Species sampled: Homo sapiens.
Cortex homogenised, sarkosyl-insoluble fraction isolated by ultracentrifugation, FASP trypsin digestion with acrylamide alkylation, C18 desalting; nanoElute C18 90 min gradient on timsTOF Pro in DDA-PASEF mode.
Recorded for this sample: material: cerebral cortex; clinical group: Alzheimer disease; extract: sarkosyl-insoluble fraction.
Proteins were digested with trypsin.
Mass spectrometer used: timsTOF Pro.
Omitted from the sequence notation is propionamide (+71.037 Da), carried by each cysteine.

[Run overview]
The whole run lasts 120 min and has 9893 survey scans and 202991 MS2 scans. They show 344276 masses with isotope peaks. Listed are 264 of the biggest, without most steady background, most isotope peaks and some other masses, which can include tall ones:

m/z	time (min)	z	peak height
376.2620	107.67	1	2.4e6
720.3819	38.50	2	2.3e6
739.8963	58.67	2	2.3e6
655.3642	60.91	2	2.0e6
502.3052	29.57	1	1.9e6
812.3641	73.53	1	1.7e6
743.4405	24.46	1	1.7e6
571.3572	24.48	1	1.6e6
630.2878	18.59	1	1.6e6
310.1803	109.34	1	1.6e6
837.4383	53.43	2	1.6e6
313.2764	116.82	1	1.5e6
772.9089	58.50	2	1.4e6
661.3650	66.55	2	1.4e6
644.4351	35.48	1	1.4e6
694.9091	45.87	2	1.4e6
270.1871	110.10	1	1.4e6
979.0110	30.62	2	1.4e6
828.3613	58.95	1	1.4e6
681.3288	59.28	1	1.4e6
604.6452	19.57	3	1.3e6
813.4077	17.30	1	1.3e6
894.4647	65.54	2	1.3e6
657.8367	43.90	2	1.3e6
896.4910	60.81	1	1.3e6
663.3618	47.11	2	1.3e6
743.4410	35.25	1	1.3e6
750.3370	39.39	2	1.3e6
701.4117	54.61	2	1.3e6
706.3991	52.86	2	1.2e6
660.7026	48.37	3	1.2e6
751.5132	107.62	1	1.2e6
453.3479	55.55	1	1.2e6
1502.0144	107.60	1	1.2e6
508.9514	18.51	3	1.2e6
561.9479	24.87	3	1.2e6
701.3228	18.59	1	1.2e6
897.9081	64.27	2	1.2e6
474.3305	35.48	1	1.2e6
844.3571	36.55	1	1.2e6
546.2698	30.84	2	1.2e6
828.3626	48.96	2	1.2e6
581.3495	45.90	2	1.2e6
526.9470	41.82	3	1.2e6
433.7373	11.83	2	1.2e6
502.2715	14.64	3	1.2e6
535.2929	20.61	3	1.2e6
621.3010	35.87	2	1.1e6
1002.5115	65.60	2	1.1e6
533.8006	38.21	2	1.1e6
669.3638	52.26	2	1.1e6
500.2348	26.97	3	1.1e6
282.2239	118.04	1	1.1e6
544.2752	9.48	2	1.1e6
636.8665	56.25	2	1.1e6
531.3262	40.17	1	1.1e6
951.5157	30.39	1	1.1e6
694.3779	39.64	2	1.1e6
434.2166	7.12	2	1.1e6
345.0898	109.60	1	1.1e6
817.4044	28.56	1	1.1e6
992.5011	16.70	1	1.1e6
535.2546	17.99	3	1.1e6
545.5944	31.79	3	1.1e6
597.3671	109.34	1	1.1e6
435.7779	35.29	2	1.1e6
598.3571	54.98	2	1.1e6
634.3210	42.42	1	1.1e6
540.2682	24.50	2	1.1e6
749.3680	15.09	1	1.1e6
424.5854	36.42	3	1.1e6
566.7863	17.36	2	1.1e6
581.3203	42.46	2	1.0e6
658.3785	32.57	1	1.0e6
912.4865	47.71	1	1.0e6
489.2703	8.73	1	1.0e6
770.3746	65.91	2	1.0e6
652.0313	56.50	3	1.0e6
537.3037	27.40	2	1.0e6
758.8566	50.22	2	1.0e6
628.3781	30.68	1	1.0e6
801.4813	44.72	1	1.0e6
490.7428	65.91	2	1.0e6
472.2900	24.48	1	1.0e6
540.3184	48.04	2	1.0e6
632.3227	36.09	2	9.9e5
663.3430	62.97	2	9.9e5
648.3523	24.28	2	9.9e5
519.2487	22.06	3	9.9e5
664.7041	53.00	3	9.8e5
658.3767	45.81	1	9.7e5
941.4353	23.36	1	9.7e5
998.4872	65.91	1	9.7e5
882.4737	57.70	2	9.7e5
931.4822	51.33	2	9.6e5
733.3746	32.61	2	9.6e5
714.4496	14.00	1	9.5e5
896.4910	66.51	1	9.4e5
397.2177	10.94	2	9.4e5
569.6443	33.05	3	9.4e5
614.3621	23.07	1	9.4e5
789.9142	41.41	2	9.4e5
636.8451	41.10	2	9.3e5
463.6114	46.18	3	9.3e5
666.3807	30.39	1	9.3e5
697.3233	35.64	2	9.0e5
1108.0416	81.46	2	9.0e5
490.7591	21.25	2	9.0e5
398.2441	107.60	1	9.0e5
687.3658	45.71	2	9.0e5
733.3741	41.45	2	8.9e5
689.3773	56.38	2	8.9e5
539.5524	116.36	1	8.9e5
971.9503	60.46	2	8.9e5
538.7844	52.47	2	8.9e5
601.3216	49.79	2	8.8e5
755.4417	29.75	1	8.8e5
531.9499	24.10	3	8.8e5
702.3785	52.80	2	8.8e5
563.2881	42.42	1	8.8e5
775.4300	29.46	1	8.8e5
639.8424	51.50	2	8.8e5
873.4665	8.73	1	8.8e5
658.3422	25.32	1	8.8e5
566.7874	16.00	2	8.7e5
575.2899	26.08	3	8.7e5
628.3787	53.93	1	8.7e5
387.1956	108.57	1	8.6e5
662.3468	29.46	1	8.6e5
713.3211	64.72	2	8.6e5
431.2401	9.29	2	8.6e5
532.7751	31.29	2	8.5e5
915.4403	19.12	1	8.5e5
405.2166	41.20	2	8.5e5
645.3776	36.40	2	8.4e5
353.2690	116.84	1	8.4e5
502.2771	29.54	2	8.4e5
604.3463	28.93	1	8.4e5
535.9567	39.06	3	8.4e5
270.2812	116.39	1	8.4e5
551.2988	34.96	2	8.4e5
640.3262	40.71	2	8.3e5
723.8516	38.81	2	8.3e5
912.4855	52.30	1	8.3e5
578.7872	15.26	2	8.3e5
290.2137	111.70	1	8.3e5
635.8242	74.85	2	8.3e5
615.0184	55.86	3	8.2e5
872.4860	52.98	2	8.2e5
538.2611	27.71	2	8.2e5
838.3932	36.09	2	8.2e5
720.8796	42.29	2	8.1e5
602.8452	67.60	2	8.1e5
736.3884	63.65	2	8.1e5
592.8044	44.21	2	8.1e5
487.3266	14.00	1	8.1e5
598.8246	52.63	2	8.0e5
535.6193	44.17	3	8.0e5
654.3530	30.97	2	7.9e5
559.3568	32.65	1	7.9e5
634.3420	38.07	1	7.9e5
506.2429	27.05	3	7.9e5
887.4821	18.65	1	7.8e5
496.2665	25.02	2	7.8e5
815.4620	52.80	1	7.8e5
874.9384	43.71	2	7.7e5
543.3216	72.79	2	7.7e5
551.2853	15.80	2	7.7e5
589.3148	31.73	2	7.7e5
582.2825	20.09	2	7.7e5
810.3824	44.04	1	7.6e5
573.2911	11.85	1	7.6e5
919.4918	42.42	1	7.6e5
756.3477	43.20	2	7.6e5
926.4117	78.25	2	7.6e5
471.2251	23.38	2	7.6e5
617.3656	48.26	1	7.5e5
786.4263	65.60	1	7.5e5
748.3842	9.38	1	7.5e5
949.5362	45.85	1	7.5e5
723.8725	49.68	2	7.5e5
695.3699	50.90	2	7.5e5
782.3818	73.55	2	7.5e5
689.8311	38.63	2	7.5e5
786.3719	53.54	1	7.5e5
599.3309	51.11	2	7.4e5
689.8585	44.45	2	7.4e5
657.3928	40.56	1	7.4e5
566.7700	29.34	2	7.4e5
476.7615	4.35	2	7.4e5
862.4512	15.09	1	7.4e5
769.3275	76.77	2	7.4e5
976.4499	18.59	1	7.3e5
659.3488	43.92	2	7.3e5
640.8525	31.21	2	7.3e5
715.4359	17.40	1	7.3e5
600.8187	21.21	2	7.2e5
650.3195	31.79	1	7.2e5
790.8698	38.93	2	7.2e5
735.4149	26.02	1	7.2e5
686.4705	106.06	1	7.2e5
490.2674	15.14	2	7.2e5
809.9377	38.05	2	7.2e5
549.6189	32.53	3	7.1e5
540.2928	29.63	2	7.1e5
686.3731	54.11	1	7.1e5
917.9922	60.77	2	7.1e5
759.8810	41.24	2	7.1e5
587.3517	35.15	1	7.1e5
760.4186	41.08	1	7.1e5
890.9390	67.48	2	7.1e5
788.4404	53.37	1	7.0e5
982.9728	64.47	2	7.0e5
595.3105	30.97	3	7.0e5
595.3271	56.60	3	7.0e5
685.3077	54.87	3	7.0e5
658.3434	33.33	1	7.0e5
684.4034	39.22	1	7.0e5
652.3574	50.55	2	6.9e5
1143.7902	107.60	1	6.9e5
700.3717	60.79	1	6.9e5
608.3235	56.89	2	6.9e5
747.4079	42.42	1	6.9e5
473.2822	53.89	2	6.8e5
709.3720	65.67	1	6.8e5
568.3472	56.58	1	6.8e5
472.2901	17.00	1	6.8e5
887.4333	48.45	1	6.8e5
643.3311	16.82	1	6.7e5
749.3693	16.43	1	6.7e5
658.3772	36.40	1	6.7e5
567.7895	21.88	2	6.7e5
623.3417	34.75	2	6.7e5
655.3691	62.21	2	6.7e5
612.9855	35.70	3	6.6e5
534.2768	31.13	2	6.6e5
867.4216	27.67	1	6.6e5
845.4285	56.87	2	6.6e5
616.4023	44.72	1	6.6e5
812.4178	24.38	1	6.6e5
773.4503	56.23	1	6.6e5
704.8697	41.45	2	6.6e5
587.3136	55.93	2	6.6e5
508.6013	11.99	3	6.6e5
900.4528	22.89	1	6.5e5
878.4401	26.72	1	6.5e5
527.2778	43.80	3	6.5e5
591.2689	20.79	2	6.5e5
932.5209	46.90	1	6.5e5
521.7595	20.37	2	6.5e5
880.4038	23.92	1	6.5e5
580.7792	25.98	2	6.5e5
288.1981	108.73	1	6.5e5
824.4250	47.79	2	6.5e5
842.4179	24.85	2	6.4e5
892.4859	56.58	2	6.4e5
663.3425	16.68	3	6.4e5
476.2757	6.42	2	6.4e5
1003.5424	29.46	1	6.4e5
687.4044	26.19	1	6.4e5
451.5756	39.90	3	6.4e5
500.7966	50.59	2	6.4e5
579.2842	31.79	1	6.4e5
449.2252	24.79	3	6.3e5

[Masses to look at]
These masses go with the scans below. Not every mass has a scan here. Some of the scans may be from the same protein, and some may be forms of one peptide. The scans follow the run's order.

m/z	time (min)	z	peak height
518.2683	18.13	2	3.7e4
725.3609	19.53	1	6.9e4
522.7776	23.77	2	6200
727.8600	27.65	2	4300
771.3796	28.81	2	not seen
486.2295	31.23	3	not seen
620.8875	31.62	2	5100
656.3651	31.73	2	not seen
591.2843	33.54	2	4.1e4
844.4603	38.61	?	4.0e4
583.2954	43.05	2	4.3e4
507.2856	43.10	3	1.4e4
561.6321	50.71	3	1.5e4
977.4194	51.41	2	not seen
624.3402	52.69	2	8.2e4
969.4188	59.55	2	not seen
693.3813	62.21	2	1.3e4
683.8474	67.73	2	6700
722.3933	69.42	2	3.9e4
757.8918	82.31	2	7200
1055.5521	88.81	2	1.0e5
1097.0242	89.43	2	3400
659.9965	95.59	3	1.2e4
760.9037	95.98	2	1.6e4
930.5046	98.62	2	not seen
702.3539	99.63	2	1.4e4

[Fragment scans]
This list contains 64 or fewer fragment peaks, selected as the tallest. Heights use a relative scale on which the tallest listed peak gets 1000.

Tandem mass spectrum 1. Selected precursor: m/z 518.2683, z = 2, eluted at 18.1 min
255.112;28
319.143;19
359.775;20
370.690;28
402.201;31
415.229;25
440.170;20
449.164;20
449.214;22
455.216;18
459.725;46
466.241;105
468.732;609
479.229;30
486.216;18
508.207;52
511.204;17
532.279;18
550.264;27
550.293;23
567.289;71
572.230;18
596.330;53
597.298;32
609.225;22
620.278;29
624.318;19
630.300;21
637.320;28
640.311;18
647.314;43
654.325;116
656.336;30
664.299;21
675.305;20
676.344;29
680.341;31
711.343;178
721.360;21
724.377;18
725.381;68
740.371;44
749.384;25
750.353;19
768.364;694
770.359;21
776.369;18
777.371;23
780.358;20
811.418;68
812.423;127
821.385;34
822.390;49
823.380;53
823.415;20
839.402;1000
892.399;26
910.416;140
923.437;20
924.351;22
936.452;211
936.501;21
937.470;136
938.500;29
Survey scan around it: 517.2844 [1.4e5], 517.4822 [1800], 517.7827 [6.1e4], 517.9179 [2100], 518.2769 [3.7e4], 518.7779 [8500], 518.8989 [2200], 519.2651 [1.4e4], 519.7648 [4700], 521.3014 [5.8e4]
Identified fragments: y4 466.241 | y5 +T 567.289 | y6 +S 654.325 | y7 +G 711.343 | y8 +G 768.364 | y9 +A 839.402 | y10 +P 936.452 | y10(2+) 468.732 | y4-17 449.214 | y5-17 550.264 | y8-18 750.353 | y9-18 821.385 | y10-18(2+) 459.725
Interpretation: VPAGGSTGFSR
Certainty: secure
From: Protein enabled homolog (ENAH, Q8N8S7)

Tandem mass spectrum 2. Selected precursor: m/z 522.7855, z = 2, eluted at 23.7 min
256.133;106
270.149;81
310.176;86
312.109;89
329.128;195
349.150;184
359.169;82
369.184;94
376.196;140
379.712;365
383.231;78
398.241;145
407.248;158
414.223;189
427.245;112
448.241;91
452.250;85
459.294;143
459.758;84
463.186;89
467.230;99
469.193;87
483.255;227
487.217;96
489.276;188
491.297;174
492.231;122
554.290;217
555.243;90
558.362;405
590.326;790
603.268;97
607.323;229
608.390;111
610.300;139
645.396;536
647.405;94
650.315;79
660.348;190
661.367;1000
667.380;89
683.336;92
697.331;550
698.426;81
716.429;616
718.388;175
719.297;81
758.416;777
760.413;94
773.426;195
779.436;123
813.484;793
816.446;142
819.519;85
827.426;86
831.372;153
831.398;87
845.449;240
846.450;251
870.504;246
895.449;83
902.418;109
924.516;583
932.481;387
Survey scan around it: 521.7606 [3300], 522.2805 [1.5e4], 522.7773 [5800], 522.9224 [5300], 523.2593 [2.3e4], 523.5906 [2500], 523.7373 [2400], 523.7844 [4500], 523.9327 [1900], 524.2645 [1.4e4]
Identified fragments: y4 459.294 | y5 +V 558.362 | y6 +S 645.396 | y7 +A 716.429 | y8 +P 813.484 | y8(2+) 407.248 | y9 +G 870.504 | b3 +CGP 329.128 | y7-18 698.426 | y8-18(2+) 398.241 | y9-17(2+) 427.245 | b5-18 469.193 | internal PASVQ 483.255 | internal PASVQA 554.290
Interpretation: CGPASVQAIK
Certainty: secure
From: Coagulation factor XIII A chain (F13A1, P00488)
Likely co-fragmented peptide: LSSPATLNSR [z=2] - y3 376.196 | y4 489.276 | y5 590.326 | y6 661.367 | y7 758.416 | y8 845.449 | y9 932.481

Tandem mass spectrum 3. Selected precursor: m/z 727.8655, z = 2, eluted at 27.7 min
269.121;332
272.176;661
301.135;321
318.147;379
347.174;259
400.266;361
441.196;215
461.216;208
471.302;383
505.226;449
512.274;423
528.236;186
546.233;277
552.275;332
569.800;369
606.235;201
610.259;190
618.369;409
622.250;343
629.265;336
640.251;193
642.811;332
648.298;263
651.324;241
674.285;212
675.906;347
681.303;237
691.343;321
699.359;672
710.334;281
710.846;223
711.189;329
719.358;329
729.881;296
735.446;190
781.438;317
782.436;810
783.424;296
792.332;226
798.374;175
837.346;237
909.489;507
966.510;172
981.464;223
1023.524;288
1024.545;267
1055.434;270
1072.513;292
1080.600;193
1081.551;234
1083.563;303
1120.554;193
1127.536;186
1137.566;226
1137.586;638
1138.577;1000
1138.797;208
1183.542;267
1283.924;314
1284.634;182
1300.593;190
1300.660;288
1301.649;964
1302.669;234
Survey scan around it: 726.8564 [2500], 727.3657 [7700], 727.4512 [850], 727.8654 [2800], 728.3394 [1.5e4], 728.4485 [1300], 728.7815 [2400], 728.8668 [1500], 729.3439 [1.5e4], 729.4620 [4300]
Identified fragments: y2 +PR 272.176 | y3 +K 400.266 | y4 +A 471.302 | y5 +F 618.369 | y6 +Y 781.438 | y7 +Q 909.489 | y8 +G 966.510 | y9 +G 1023.524 | y9(2+) 512.274 | y11 +GG 1137.586 | y12 +Y 1300.660 | y13(2+) +P 699.359 | b3 +GPY 318.147 | b7 546.233 | b8 +Q 674.285 | b9 +Y 837.346 | b12 +FAK 1183.542 | y11-17 1120.554 | parent-17(2+) 719.358
Interpretation: GPYGGGGQYFAKPR
Certainty: secure
From: Heterogeneous nuclear ribonucleoprotein A1 (HNRNPA1, P09651)

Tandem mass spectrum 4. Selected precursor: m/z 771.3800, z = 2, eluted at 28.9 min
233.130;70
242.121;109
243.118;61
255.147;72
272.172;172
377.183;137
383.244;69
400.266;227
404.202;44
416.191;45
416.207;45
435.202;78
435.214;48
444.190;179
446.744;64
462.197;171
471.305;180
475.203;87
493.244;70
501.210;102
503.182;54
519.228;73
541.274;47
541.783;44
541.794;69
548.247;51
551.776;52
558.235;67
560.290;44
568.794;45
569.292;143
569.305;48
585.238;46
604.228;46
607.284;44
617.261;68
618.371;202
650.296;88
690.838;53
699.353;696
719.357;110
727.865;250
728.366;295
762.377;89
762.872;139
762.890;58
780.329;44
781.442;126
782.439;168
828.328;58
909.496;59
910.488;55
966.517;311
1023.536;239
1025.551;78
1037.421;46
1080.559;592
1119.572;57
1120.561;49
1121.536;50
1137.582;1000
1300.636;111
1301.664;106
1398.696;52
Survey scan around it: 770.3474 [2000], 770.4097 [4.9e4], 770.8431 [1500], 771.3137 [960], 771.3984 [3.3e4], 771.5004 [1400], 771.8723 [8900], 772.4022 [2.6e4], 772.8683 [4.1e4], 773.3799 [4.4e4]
Compared with scan 3, this peptide measures about 87.03 Da heavier. The peaks in common include scan 3's y5, y6, y7, y8, y9, y11, y12 and y13(2+).
Identified fragments: y2 +PR 272.172 | y3 +K 400.266 | y4 +A 471.305 | y5 +F 618.371 | y6 +Y 781.442 | y7 +Q 909.496 | y8 +G 966.517 | y9 +G 1023.536 | y10 +G 1080.559 | y11 +G 1137.582 | y11(2+) 569.292 | y12 +Y 1300.636 | y13(2+) +P 699.353 | y14(2+) +G 727.865 | b5 462.197 | b6 +G 519.228 | y2-17 255.147 | y3-17 383.244 | y7-17(2+) 446.744 | y11-17 1120.561 | y13-17(2+) 690.838 | y14-17(2+) 719.357 | b5-18 444.190 | b6-18 501.210 | b7-18 558.235 | parent-18(2+) 762.377 | parent-17(2+) 762.872 | y14(2+) 13C 728.366
Interpretation: SGPYGGGGQYFAKPR
Certainty: secure
From: Heterogeneous nuclear ribonucleoprotein A1 (HNRNPA1, P09651)

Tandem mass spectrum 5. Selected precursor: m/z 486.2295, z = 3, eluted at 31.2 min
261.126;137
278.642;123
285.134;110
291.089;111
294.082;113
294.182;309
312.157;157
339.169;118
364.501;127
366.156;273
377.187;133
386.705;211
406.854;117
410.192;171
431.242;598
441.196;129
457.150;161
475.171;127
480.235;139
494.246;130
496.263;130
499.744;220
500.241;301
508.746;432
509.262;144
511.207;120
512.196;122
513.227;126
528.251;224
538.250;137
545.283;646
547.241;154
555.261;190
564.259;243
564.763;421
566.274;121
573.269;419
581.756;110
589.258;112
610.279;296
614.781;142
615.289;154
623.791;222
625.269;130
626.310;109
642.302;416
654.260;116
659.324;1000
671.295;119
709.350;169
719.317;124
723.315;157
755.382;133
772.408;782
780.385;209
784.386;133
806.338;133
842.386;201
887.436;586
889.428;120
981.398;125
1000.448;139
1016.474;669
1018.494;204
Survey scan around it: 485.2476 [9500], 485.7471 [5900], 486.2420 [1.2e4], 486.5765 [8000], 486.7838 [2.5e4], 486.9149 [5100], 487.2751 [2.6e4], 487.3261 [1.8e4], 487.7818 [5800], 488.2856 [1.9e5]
Identified fragments: y2 +FK 294.182 | y3 +H 431.242 | y4 +N 545.283 | y5 +N 659.324 | y6 +L 772.408 | y6(2+) 386.705 | y7 +D 887.436 | y8 +E 1016.474 | y8(2+) 508.746 | y9(2+) +E 573.269 | y10(2+) +T 623.791 | b3 +(pyro)-EVT 312.157 | b4 +E 441.196 | y4-17 528.251 | y5-17 642.302 | y6-17 755.382 | y8-18(2+) 499.744 | y9-18(2+) 564.259 | y9-17(2+) 564.763 | y10-18(2+) 614.781 | internal HF 285.134 | internal TEED 475.171 | y10-18(2+) 13C 615.289
Interpretation: (pyro)-EVTEEDLNNHFK
Certainty: favoured
From: 3-hydroxyisobutyryl-CoA hydrolase, mitochondrial (HIBCH, Q6NVY1), if the peptide is right

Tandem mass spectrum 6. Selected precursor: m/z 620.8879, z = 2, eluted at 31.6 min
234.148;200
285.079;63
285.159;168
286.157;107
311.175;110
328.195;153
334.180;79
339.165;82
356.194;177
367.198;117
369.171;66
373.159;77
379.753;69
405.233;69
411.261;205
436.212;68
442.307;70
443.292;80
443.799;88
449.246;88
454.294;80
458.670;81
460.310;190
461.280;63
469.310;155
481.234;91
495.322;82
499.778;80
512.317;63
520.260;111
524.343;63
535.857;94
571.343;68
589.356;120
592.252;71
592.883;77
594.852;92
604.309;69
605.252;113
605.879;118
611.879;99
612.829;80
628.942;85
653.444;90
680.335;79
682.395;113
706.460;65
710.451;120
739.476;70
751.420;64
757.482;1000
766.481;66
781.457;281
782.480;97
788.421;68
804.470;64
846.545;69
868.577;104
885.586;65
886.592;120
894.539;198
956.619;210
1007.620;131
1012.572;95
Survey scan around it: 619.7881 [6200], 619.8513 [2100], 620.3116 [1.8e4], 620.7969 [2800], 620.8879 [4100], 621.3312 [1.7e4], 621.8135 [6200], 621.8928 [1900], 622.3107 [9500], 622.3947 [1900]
Identified fragments: y2 +SK 234.148 | y4 +II 460.310 | y7 +PTV 757.482 | y8 +K 885.586 | y8(2+) 443.292 | y9 +A 956.619 | b3 +GNL 285.159 | b4 +A 356.194 | b7 +KPT 682.395 | b8 +V 781.457 | b9 +I 894.539 | b10 +I 1007.620 | y4-18 442.307 | y7-18 739.476 | b4-17 339.165 | parent-18(2+) 611.879 | internal PTVI 411.261 | internal PTVII 524.343
Interpretation: GNLAKPTVIISK
Certainty: secure
From: Myelin P2 protein (PMP2, P02689)

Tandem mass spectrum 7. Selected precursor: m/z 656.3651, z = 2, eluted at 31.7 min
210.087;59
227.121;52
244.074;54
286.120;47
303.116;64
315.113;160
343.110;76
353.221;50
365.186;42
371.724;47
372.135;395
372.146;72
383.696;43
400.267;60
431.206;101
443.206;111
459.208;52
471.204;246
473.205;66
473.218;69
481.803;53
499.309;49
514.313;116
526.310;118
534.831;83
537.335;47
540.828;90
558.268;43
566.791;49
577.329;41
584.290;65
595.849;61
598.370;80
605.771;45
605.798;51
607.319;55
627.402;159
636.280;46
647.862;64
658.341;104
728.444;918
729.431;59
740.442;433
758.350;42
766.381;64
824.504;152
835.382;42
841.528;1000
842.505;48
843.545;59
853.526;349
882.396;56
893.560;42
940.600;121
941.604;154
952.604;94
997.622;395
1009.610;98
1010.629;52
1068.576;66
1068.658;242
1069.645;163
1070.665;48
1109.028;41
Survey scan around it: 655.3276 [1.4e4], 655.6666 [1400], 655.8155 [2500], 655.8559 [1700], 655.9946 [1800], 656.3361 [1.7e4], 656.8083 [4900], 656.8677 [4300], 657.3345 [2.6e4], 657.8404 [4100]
Identified fragments: y3 +RPK 400.267 | y4 +N 514.313 | y5 +L 627.402 | y6 +T 728.444 | y7 +I 841.528 | y8 +V 940.600 | y9 +G 997.622 | y9(2+) 499.309 | y10(2+) +T(-h2o) 540.828 | b3 +GCT(-h2o) 315.113 | b4 +G 372.135 | b5 +V 471.204 | b6 +I 584.290 | b10 1068.576 | y7-17 824.504 | a5 443.206 | parent-17(2+) 647.862 | internal T(-h2o)GVI 353.221
Interpretation: GCT(-h2o)GVITLNRPK
Certainty: probable
From: 3-hydroxyisobutyryl-CoA hydrolase, mitochondrial (HIBCH, Q6NVY1)

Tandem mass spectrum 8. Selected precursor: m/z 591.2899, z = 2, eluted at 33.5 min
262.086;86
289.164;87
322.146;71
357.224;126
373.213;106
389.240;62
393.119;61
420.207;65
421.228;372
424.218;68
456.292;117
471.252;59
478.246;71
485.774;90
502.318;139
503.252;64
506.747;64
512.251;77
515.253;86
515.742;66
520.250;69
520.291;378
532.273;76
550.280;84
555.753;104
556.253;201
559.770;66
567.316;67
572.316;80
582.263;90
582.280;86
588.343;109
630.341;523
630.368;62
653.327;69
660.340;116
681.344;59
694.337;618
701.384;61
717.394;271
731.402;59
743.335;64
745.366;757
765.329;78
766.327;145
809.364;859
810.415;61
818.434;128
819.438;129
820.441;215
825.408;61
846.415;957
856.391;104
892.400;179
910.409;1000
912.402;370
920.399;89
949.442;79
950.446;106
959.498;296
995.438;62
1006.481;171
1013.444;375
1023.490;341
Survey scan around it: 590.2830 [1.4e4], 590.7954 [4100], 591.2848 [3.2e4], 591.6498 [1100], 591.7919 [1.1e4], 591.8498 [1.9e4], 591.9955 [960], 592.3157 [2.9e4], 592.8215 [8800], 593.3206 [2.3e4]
Identified fragments: y3 +VM(ox)R 421.228 | y4 +V 520.291 | y5 +C 694.337 | y6 +D 809.364 | y7 +T 910.409 | y8 +L 1023.490 | y8(2+) 512.251 | b4 373.213 | y3-64 357.224 | y4-64 456.292 | y5-64 630.341 | y6-64 745.366 | y7-64 846.415 | y7-18 892.400 | y8-64 959.498 | y8-18(2+) 503.252 | b7-18 743.335 | parent-18(2+) 582.280
Interpretation: GTLTDCVVM(ox)R
Certainty: secure
From: Heterogeneous nuclear ribonucleoprotein A1 (HNRNPA1, P09651) (or a close relative)

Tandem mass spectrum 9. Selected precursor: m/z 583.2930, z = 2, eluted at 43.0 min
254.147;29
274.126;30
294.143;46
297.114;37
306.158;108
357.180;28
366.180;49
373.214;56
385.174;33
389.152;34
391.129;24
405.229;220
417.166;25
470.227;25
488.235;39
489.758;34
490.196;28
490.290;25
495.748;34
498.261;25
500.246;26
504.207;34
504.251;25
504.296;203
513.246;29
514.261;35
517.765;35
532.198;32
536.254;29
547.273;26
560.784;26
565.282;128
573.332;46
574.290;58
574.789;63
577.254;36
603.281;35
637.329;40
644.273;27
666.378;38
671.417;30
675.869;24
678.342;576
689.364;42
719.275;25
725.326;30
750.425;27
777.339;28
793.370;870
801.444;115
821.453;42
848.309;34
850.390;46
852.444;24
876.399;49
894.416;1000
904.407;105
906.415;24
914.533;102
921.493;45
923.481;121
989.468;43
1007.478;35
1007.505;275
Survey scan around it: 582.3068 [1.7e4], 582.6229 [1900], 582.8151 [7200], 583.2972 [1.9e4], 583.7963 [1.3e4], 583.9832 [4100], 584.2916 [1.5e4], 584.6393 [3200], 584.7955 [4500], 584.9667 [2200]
Compared with scan 8, this peptide measures about 15.99 Da lighter. The peaks in common include that scan's b4. Shifted by that mass: scan 8's y3 to 405.229, y4 to 504.296, y5 to 678.342, y6 to 793.370, y7 to 894.416.
Identified fragments: y2 +MR 306.158 | y3 +V 405.229 | y4 +V 504.296 | y5 +C 678.342 | y6 +D 793.370 | y7 +T 894.416 | y8 +L 1007.505 | y8(2+) 504.251 | b4 373.214 | b5 +D 488.235 | y7-18 876.399 | b3-18 254.147 | b5-18 470.227 | b6-18 644.273 | parent-18(2+) 574.290 | internal DCV 389.152 | internal TDC 391.129 | internal TDCV 490.196 | parent-18(2+) 13C 574.789
Interpretation: GTLTDCVVMR
Certainty: secure
From: Heterogeneous nuclear ribonucleoprotein A1 (HNRNPA1, P09651) (or a close relative)

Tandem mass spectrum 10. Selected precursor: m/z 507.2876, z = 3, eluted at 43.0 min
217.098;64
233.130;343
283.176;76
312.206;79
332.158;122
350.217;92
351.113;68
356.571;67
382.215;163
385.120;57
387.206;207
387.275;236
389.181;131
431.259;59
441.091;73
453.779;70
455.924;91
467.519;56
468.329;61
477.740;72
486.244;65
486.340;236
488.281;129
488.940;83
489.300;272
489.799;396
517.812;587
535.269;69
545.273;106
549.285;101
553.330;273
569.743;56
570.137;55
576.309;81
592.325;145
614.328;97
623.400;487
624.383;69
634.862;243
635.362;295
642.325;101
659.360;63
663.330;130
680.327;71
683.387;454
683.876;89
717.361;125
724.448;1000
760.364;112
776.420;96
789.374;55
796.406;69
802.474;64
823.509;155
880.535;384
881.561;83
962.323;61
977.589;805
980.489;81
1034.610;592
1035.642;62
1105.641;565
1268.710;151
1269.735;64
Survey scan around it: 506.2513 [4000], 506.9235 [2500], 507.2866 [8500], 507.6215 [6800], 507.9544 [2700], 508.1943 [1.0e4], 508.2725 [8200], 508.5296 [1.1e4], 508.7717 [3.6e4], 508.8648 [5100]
Identified fragments: y3 +IVR 387.275 | y4 +V 486.340 | y5 +H 623.400 | y5(2+) 312.206 | y6 +T 724.448 | y7 +V 823.509 | y8 +G 880.535 | y9 +P 977.589 | y9(2+) 489.300 | y10 +G 1034.610 | y10(2+) 517.812 | y11 +A 1105.641 | y11(2+) 553.330 | y12 +Y 1268.710 | y12(2+) 634.862 | y13(2+) +P 683.387 | y13(3+) 455.924 | y14(3+) +P 488.281 | b5 486.244 | b9 796.406 | y4-18 468.329 | internal HVI 350.217 | internal PYAG 389.181 | y12(2+) 13C 635.362
Interpretation: GPPYAGPGVTHVIVR
Certainty: secure
From: Pleckstrin homology domain-containing family B member 1 (PLEKHB1, Q9UF11)

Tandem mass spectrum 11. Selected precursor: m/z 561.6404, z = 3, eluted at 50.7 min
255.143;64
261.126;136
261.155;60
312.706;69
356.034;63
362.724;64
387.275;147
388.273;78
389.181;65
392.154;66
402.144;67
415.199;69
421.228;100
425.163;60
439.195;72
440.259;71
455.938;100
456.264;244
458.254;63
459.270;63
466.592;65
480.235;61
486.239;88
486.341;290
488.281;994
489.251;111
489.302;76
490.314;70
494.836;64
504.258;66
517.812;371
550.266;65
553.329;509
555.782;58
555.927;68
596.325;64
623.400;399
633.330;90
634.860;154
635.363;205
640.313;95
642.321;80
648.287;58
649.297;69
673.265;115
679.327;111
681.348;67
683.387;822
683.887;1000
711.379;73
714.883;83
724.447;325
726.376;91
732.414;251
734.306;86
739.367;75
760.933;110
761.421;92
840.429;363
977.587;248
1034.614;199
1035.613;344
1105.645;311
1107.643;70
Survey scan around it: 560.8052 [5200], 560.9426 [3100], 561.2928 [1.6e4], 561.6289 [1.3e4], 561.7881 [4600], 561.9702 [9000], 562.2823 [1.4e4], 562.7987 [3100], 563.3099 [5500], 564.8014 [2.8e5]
Compared with scan 10, this peptide measures about 163.06 Da heavier. Recurring here: scan 10's y9(2+), y10, y10(2+), y11, y11(2+), y12(2+), y13(2+) and y14(3+). Shifted by that mass: scan 10's b5 to 649.297 (b6 here).
Identified fragments: y3 +IVR 387.275 | y4 +V 486.341 | y5 +H 623.400 | y6 +T 724.447 | y6(2+) 362.724 | y9 +PGV 977.587 | y9(2+) 489.302 | y10 +G 1034.614 | y10(2+) 517.812 | y11 +A 1105.645 | y11(2+) 553.329 | y12(2+) +Y 634.860 | y13(2+) +P 683.387 | y14(3+) +P 488.281 | b4 415.199 | b6 +YA 649.297 | internal PYAG 389.181 | internal PPYAG 486.239 | y12(2+) 13C 635.363 | y13(2+) 13C 683.887
Interpretation: YGPPYAGPGVTHVIVR
Certainty: secure
From: Pleckstrin homology domain-containing family B member 1 (PLEKHB1, Q9UF11)

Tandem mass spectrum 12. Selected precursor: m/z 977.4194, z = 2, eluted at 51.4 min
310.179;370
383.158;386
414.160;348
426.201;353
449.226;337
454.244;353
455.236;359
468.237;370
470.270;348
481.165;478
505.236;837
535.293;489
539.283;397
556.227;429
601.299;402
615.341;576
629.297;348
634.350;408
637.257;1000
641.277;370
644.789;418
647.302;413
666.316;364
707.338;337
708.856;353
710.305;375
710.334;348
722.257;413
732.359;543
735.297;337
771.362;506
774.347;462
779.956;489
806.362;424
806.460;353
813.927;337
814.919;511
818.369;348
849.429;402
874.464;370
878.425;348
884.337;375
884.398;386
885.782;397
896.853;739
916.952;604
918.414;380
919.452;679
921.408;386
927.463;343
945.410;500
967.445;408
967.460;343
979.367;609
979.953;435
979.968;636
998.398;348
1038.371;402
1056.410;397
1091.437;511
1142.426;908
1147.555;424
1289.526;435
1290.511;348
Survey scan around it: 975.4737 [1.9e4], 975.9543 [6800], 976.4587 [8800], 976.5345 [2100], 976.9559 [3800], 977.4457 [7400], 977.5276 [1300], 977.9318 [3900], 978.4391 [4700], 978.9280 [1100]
Identified fragments: y6 710.305 | y7 +C 884.337 | y8 +N 998.398 | y10 +SG 1142.426 | y11 +F 1289.526 | y15(2+) 884.398 | y9-17 1038.371 | b6-18 647.302
Interpretation: EGITTYFSGNCTM(ox)EDAK
Certainty: probable
From: Dipeptidyl peptidase 3 (DPP3, Q9NY33)

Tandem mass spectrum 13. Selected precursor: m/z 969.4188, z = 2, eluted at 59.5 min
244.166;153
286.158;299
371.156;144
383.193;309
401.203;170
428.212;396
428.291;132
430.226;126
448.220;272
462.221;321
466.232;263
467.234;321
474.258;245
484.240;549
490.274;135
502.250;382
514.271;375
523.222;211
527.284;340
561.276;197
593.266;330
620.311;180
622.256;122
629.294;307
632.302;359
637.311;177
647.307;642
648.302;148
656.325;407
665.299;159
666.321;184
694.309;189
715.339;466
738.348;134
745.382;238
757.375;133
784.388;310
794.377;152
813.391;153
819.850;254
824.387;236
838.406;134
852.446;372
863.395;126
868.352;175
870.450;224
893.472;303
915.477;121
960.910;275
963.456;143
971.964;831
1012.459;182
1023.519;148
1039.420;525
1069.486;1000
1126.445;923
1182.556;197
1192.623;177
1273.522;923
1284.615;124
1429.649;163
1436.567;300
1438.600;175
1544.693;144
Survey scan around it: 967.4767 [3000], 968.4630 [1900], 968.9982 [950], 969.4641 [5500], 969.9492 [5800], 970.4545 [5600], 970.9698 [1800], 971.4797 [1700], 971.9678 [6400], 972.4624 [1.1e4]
Relative to scan 12, the neutral mass is about 16.00 Da lighter. Moved by the same mass: that scan's y6 to 694.309, y7 to 868.352, y10 to 1126.445, y11 to 1273.522.
Identified fragments: y4 462.221 | y5 +M 593.266 | y6 +T 694.309 | y7 +C 868.352 | y9 +GN 1039.420 | y10 +S 1126.445 | y11 +F 1273.522 | y12 +Y 1436.567 | y14(2+) +TT 819.850 | b4 401.203 | b5 +T 502.250 | b4-18 383.193 | b5-18 484.240 | b6-18 647.307 | b7-18 794.377 | a5 474.258 | parent-17(2+) 960.910
Interpretation: EGITTYFSGNCTMEDAK
Certainty: secure
From: Dipeptidyl peptidase 3 (DPP3, Q9NY33)
Likely co-fragmented peptide: NLEAVETLGSTSTICSDK [z=2] - b4 428.212 | y4 523.222 | b5 527.284 | b6 656.325 | b7 757.375 | y7 824.387 | y9 1012.459 | y10 1069.486

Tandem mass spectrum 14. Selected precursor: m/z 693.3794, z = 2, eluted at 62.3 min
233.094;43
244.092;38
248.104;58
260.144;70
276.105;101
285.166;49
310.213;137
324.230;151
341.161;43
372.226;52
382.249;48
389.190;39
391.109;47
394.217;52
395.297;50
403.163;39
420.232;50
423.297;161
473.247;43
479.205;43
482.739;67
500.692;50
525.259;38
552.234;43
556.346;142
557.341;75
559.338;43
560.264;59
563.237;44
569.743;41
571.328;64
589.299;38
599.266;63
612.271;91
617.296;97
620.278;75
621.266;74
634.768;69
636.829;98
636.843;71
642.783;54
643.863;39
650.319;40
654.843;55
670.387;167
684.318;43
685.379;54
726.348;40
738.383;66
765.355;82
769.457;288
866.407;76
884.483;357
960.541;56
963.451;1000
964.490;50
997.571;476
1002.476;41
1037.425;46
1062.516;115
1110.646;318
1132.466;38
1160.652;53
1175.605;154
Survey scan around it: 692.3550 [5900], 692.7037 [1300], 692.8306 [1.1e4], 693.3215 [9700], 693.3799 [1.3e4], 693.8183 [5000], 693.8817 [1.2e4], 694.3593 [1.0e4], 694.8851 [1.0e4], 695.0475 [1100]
Identified fragments: y5 556.346 | y6 +N 670.387 | y7 +V 769.457 | y8 +D 884.483 | y9 +L 997.571 | y10 +I 1110.646 | b2 +TC 276.105 | b3 +I 389.190 | b5 +LD 617.296 | a2 248.104 | a5 589.299
Interpretation: TCILDVNPQALK
Certainty: secure
From: Protein PALS2 (PALS2, Q9NZW5)

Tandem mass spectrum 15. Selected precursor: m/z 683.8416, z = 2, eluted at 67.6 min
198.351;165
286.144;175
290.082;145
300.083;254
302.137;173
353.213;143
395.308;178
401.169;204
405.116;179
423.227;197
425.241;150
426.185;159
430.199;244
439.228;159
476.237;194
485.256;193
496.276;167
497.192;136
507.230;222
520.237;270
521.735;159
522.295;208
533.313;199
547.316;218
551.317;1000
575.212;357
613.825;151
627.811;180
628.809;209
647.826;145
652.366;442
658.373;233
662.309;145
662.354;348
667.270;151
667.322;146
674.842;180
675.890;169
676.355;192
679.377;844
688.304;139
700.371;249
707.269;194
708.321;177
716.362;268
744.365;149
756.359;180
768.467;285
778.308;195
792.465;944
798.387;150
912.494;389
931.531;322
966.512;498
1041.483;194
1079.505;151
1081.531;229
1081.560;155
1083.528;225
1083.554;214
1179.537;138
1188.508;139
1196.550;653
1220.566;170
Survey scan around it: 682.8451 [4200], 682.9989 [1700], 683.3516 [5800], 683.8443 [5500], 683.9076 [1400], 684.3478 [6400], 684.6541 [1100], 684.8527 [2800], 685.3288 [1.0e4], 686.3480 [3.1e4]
Identified fragments: y4 551.317 | y5 +Q 679.377 | y6 +L 792.465 | y7 +C 966.512 | y8 +D 1081.531 | y9 +D 1196.550 | b3 +GLD 286.144 | b4 +D 401.169 | b5 +C 575.212 | b6 +L 688.304 | b10 1220.566 | y4-18 533.313 | y5-17 662.354 | y9-17 1179.537 | parent-18(2+) 674.842
Interpretation: GLDDCLQQYIK
Certainty: secure
From: Connector enhancer of kinase suppressor of ras 2 (CNKSR2, Q8WXI2)

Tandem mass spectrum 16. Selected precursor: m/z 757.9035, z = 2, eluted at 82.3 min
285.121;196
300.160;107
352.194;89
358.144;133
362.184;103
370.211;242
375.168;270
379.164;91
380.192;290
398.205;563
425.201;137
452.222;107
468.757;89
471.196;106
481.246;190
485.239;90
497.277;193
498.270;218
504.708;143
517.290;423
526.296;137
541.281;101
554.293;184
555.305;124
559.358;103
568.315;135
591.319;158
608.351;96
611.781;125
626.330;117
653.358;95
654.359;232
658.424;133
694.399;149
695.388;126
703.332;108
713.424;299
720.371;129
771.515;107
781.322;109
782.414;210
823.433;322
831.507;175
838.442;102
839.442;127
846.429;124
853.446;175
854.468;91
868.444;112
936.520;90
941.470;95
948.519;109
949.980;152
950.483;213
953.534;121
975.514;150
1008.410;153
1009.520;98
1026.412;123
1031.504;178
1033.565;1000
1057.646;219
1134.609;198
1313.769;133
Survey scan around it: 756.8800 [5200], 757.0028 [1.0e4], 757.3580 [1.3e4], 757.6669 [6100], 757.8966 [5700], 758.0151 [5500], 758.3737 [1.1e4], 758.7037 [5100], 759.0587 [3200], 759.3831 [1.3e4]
Identified fragments: no ion series assigned
Interpretation: unidentified

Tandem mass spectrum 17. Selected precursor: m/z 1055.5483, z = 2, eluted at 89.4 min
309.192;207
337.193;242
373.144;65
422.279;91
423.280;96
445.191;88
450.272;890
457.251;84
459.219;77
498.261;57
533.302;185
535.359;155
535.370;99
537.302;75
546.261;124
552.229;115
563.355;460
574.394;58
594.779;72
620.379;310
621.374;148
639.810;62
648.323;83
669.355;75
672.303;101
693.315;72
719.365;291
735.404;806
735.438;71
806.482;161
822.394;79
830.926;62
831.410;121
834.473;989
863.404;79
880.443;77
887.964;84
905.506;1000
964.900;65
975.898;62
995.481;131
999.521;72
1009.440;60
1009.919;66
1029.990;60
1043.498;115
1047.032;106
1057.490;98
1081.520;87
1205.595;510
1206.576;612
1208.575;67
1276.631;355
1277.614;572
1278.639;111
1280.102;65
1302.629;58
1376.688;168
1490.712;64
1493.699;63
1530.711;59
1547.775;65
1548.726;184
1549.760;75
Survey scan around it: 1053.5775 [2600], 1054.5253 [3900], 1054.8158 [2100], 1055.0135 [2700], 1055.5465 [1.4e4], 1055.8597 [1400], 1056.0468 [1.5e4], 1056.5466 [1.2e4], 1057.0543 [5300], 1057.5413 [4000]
Identified fragments: y9 831.410 | y13 1277.614 | y14 +V 1376.688 | b12 1278.639 | b12(2+) 639.810 | b7-64 669.355
Interpretation: M(ox)ASVTRAVFGELPSGGGTVEK at M+1
Certainty: uncertain
From: Galactose mutarotase (GALM, Q96C23), if the peptide is right

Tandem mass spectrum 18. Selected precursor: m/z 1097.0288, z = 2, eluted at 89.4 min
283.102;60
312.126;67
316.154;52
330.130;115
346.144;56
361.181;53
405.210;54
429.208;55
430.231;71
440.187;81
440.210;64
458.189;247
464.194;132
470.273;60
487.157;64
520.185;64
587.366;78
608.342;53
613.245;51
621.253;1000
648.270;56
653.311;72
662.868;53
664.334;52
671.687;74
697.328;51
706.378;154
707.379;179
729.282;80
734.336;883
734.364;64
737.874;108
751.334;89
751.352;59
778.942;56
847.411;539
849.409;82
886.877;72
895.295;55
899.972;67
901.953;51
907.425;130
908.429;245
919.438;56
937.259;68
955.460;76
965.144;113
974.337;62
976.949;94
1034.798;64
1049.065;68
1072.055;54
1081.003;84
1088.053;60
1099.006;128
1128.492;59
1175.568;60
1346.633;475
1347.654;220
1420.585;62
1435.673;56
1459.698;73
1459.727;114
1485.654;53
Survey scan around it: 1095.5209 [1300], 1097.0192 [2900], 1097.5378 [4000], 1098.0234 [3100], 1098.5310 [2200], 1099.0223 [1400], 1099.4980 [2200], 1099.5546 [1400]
Identified fragments: y3 +DCR 464.194 | y6 +SSL 751.334 | y8 +GV 907.425 | y12 1346.633 | y13 +L 1459.727 | b3 +(ac)-ADT 330.130 | b4 +Q 458.189 | b5 +Y 621.253 | b6 +I 734.336 | b7 +L 847.411 | internal QYI 405.210
Interpretation: (ac)-ADTQYILPNDIGVSSLDCR
Certainty: probable
From: Dipeptidyl peptidase 3 (DPP3, Q9NY33)

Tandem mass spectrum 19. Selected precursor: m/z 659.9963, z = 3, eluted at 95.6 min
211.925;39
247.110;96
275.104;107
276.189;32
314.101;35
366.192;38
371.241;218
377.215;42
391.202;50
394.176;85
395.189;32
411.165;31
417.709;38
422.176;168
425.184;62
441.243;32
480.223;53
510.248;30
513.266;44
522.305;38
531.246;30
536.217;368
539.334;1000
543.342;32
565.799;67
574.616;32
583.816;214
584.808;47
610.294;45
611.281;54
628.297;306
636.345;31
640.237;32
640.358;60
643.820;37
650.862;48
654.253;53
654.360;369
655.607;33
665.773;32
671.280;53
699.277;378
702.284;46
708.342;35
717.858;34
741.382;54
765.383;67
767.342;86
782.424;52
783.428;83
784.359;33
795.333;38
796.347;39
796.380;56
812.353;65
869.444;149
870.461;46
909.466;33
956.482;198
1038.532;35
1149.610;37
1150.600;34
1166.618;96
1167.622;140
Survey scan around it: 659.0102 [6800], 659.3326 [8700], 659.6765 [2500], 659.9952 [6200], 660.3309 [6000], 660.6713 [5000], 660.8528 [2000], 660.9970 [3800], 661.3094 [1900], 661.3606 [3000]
Identified fragments: y5 611.281 | y10 1166.618 | y10(2+) 583.816 | y11(2+) +L 640.358 | b6 699.277 | b7 +L 812.353 | y10-17 1149.610 | a6 671.280
Interpretation: (ac)-M(ox)HDSGLLNITKVSFSDR
Certainty: uncertain
From: Microfibrillar-associated protein 3-like (MFAP3L, O75121), if the peptide is right

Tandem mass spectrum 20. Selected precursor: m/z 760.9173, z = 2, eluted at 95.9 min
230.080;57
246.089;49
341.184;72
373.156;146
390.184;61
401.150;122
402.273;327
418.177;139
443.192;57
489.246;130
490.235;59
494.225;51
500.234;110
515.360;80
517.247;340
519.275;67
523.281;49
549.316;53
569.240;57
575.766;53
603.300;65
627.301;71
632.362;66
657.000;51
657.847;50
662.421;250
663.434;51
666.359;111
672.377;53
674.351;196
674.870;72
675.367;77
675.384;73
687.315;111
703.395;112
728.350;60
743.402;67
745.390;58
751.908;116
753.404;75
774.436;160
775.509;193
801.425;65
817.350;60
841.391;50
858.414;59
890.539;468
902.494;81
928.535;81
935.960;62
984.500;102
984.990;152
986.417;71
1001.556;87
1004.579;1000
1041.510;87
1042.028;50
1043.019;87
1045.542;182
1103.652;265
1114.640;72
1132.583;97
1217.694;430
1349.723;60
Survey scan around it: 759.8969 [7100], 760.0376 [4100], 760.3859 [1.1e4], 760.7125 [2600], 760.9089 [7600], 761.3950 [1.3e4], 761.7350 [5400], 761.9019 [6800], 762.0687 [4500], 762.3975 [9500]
Identified fragments: y4 402.273 | y5 +L 515.360 | y6 +F 662.421 | y7 +L 775.509 | y8 +D 890.539 | y9 +N 1004.579 | y10 +V 1103.652 | y11 +N 1217.694 | y12(2+) +M 674.870 | b4 418.177 | b5 +V 517.247 | y12-17(2+) 666.359 | b4-17 401.150 | b8-18 841.391 | a4 390.184 | parent-18(2+) 751.908 | internal ND 230.080 | internal MN 246.089 | internal NVND 443.192 | internal NDLF 490.235 | y12(2+) 13C 675.367
Interpretation: TAMNVNDLFLAIAK
Certainty: secure
From: Ras-related protein Rab-5B (RAB5B, P61020)

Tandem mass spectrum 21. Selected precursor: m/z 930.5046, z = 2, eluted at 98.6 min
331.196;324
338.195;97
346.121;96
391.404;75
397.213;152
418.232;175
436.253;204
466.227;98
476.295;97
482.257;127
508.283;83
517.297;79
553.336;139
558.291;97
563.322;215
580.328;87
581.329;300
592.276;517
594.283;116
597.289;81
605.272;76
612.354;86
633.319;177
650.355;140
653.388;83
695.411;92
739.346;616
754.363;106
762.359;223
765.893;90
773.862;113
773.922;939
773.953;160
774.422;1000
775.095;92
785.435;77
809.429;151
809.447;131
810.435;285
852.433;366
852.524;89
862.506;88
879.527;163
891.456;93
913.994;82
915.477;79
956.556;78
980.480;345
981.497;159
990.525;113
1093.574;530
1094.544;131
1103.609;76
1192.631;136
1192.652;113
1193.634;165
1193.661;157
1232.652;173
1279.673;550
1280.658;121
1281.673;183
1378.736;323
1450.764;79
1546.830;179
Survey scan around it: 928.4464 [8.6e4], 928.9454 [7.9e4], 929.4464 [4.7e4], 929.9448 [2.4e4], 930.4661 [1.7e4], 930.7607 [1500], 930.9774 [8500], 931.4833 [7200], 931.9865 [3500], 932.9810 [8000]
Identified fragments: y3 +SPK 331.196 | y4 +S 418.232 | y5 +C 592.276 | y6 +F 739.346 | y7 +L 852.433 | y8 +Q 980.480 | y9 +L 1093.574 | y10 +V 1192.631 | y11 +S 1279.673 | y12 +V 1378.736 | y14 +PA 1546.830 | y14(2+) 773.922 | y15(2+) +A 809.429 | b5 482.257 | b6 +V 581.329 | b6-18 563.322 | b7-18 650.355 | b9-18 862.506 | a6 553.336 | y14(2+) 13C 774.422 | y10 13C 1193.634
Interpretation: ELAPAVSVLQLFCSSPK
Certainty: secure
From: Coatomer subunit gamma-1 (COPG1, Q9Y678) (or a close relative)

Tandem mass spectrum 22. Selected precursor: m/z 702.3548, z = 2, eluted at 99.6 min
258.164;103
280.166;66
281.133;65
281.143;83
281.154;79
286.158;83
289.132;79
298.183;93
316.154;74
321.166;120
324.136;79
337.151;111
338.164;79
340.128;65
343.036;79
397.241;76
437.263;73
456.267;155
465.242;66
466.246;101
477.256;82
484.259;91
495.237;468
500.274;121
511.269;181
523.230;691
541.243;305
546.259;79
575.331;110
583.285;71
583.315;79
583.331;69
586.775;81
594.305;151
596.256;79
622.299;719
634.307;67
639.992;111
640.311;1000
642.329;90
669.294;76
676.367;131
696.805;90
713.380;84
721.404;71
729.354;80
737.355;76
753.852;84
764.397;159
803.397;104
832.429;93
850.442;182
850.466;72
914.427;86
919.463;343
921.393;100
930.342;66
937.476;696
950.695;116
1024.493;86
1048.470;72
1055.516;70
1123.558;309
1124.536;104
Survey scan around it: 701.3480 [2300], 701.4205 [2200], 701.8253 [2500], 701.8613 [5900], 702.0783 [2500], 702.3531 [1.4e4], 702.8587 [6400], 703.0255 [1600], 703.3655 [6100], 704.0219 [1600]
Identified fragments: y2 +VY 281.154 | y6 764.397 | b4 541.243 | b5 +V 640.311 | b6 +P 737.355 | b7 +I 850.442 | b8 +S 937.476 | b9 +W 1123.558 | b3-18 337.151 | b4-18 523.230 | b5-18 622.299 | b7-18 832.429 | b8-18 919.463 | internal VPIS 397.241 | internal PISW 484.259 | internal PQWV 511.269 | internal PQWVPI 721.404
Interpretation: EPQWVPISWVY
Certainty: secure
From: Protein PALS2 (PALS2, Q9NZW5)

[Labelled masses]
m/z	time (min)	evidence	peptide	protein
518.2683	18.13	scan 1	VPAGGSTGFSR	ENAH
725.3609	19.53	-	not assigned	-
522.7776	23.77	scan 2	CGPASVQAIK	F13A1
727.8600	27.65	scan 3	GPYGGGGQYFAKPR	HNRNPA1
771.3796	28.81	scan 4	SGPYGGGGQYFAKPR	HNRNPA1
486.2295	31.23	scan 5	(pyro)-EVTEEDLNNHFK (uncertain)	HIBCH, if the peptide is right
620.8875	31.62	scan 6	GNLAKPTVIISK	PMP2
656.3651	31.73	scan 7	GCT(-h2o)GVITLNRPK	HIBCH
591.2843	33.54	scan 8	GTLTDCVVM(ox)R	HNRNPA1 (or a close relative)
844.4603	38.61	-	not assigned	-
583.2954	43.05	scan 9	GTLTDCVVMR	HNRNPA1 (or a close relative)
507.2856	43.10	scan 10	GPPYAGPGVTHVIVR	PLEKHB1
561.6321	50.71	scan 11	YGPPYAGPGVTHVIVR	PLEKHB1
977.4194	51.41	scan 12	EGITTYFSGNCTM(ox)EDAK	DPP3
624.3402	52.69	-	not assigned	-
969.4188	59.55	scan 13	EGITTYFSGNCTMEDAK	DPP3
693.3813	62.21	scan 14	TCILDVNPQALK	PALS2
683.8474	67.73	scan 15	GLDDCLQQYIK	CNKSR2
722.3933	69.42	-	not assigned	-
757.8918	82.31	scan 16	not assigned	-
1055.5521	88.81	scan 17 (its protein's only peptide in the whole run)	M(ox)ASVTRAVFGELPSGGGTVEK at M+1 (uncertain)	GALM, if the peptide is right (rests on one peptide)
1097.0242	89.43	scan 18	(ac)-ADTQYILPNDIGVSSLDCR	DPP3
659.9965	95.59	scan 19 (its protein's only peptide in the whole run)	(ac)-M(ox)HDSGLLNITKVSFSDR (uncertain)	MFAP3L, if the peptide is right (rests on one peptide)
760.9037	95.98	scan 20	TAMNVNDLFLAIAK	RAB5B
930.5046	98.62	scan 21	ELAPAVSVLQLFCSSPK	COPG1 (or a close relative)
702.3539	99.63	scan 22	EPQWVPISWVY	PALS2

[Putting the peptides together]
- Scans 3, 4, 8 and 9: 3 peptides of Heterogeneous nuclear ribonucleoprotein A1 (HNRNPA1, P09651). These scans cover residues 38-47 and 338-352 of its 372 residues. 1 of the peptides could also come from a close relative.
- Scans 10 and 11: 2 peptides of Pleckstrin homology domain-containing family B member 1 (PLEKHB1, Q9UF11). These scans cover residues 193-208 of its 243 residues.
- Scans 12, 13 and 18: 2 peptides of Dipeptidyl peptidase 3 (DPP3, Q9NY33). These scans cover residues 2-20 and 166-182 of its 737 residues.
- Scans 14 and 22: 2 peptides of Protein PALS2 (PALS2, Q9NZW5). These scans cover residues 431-442 and 530-540 of its 540 residues.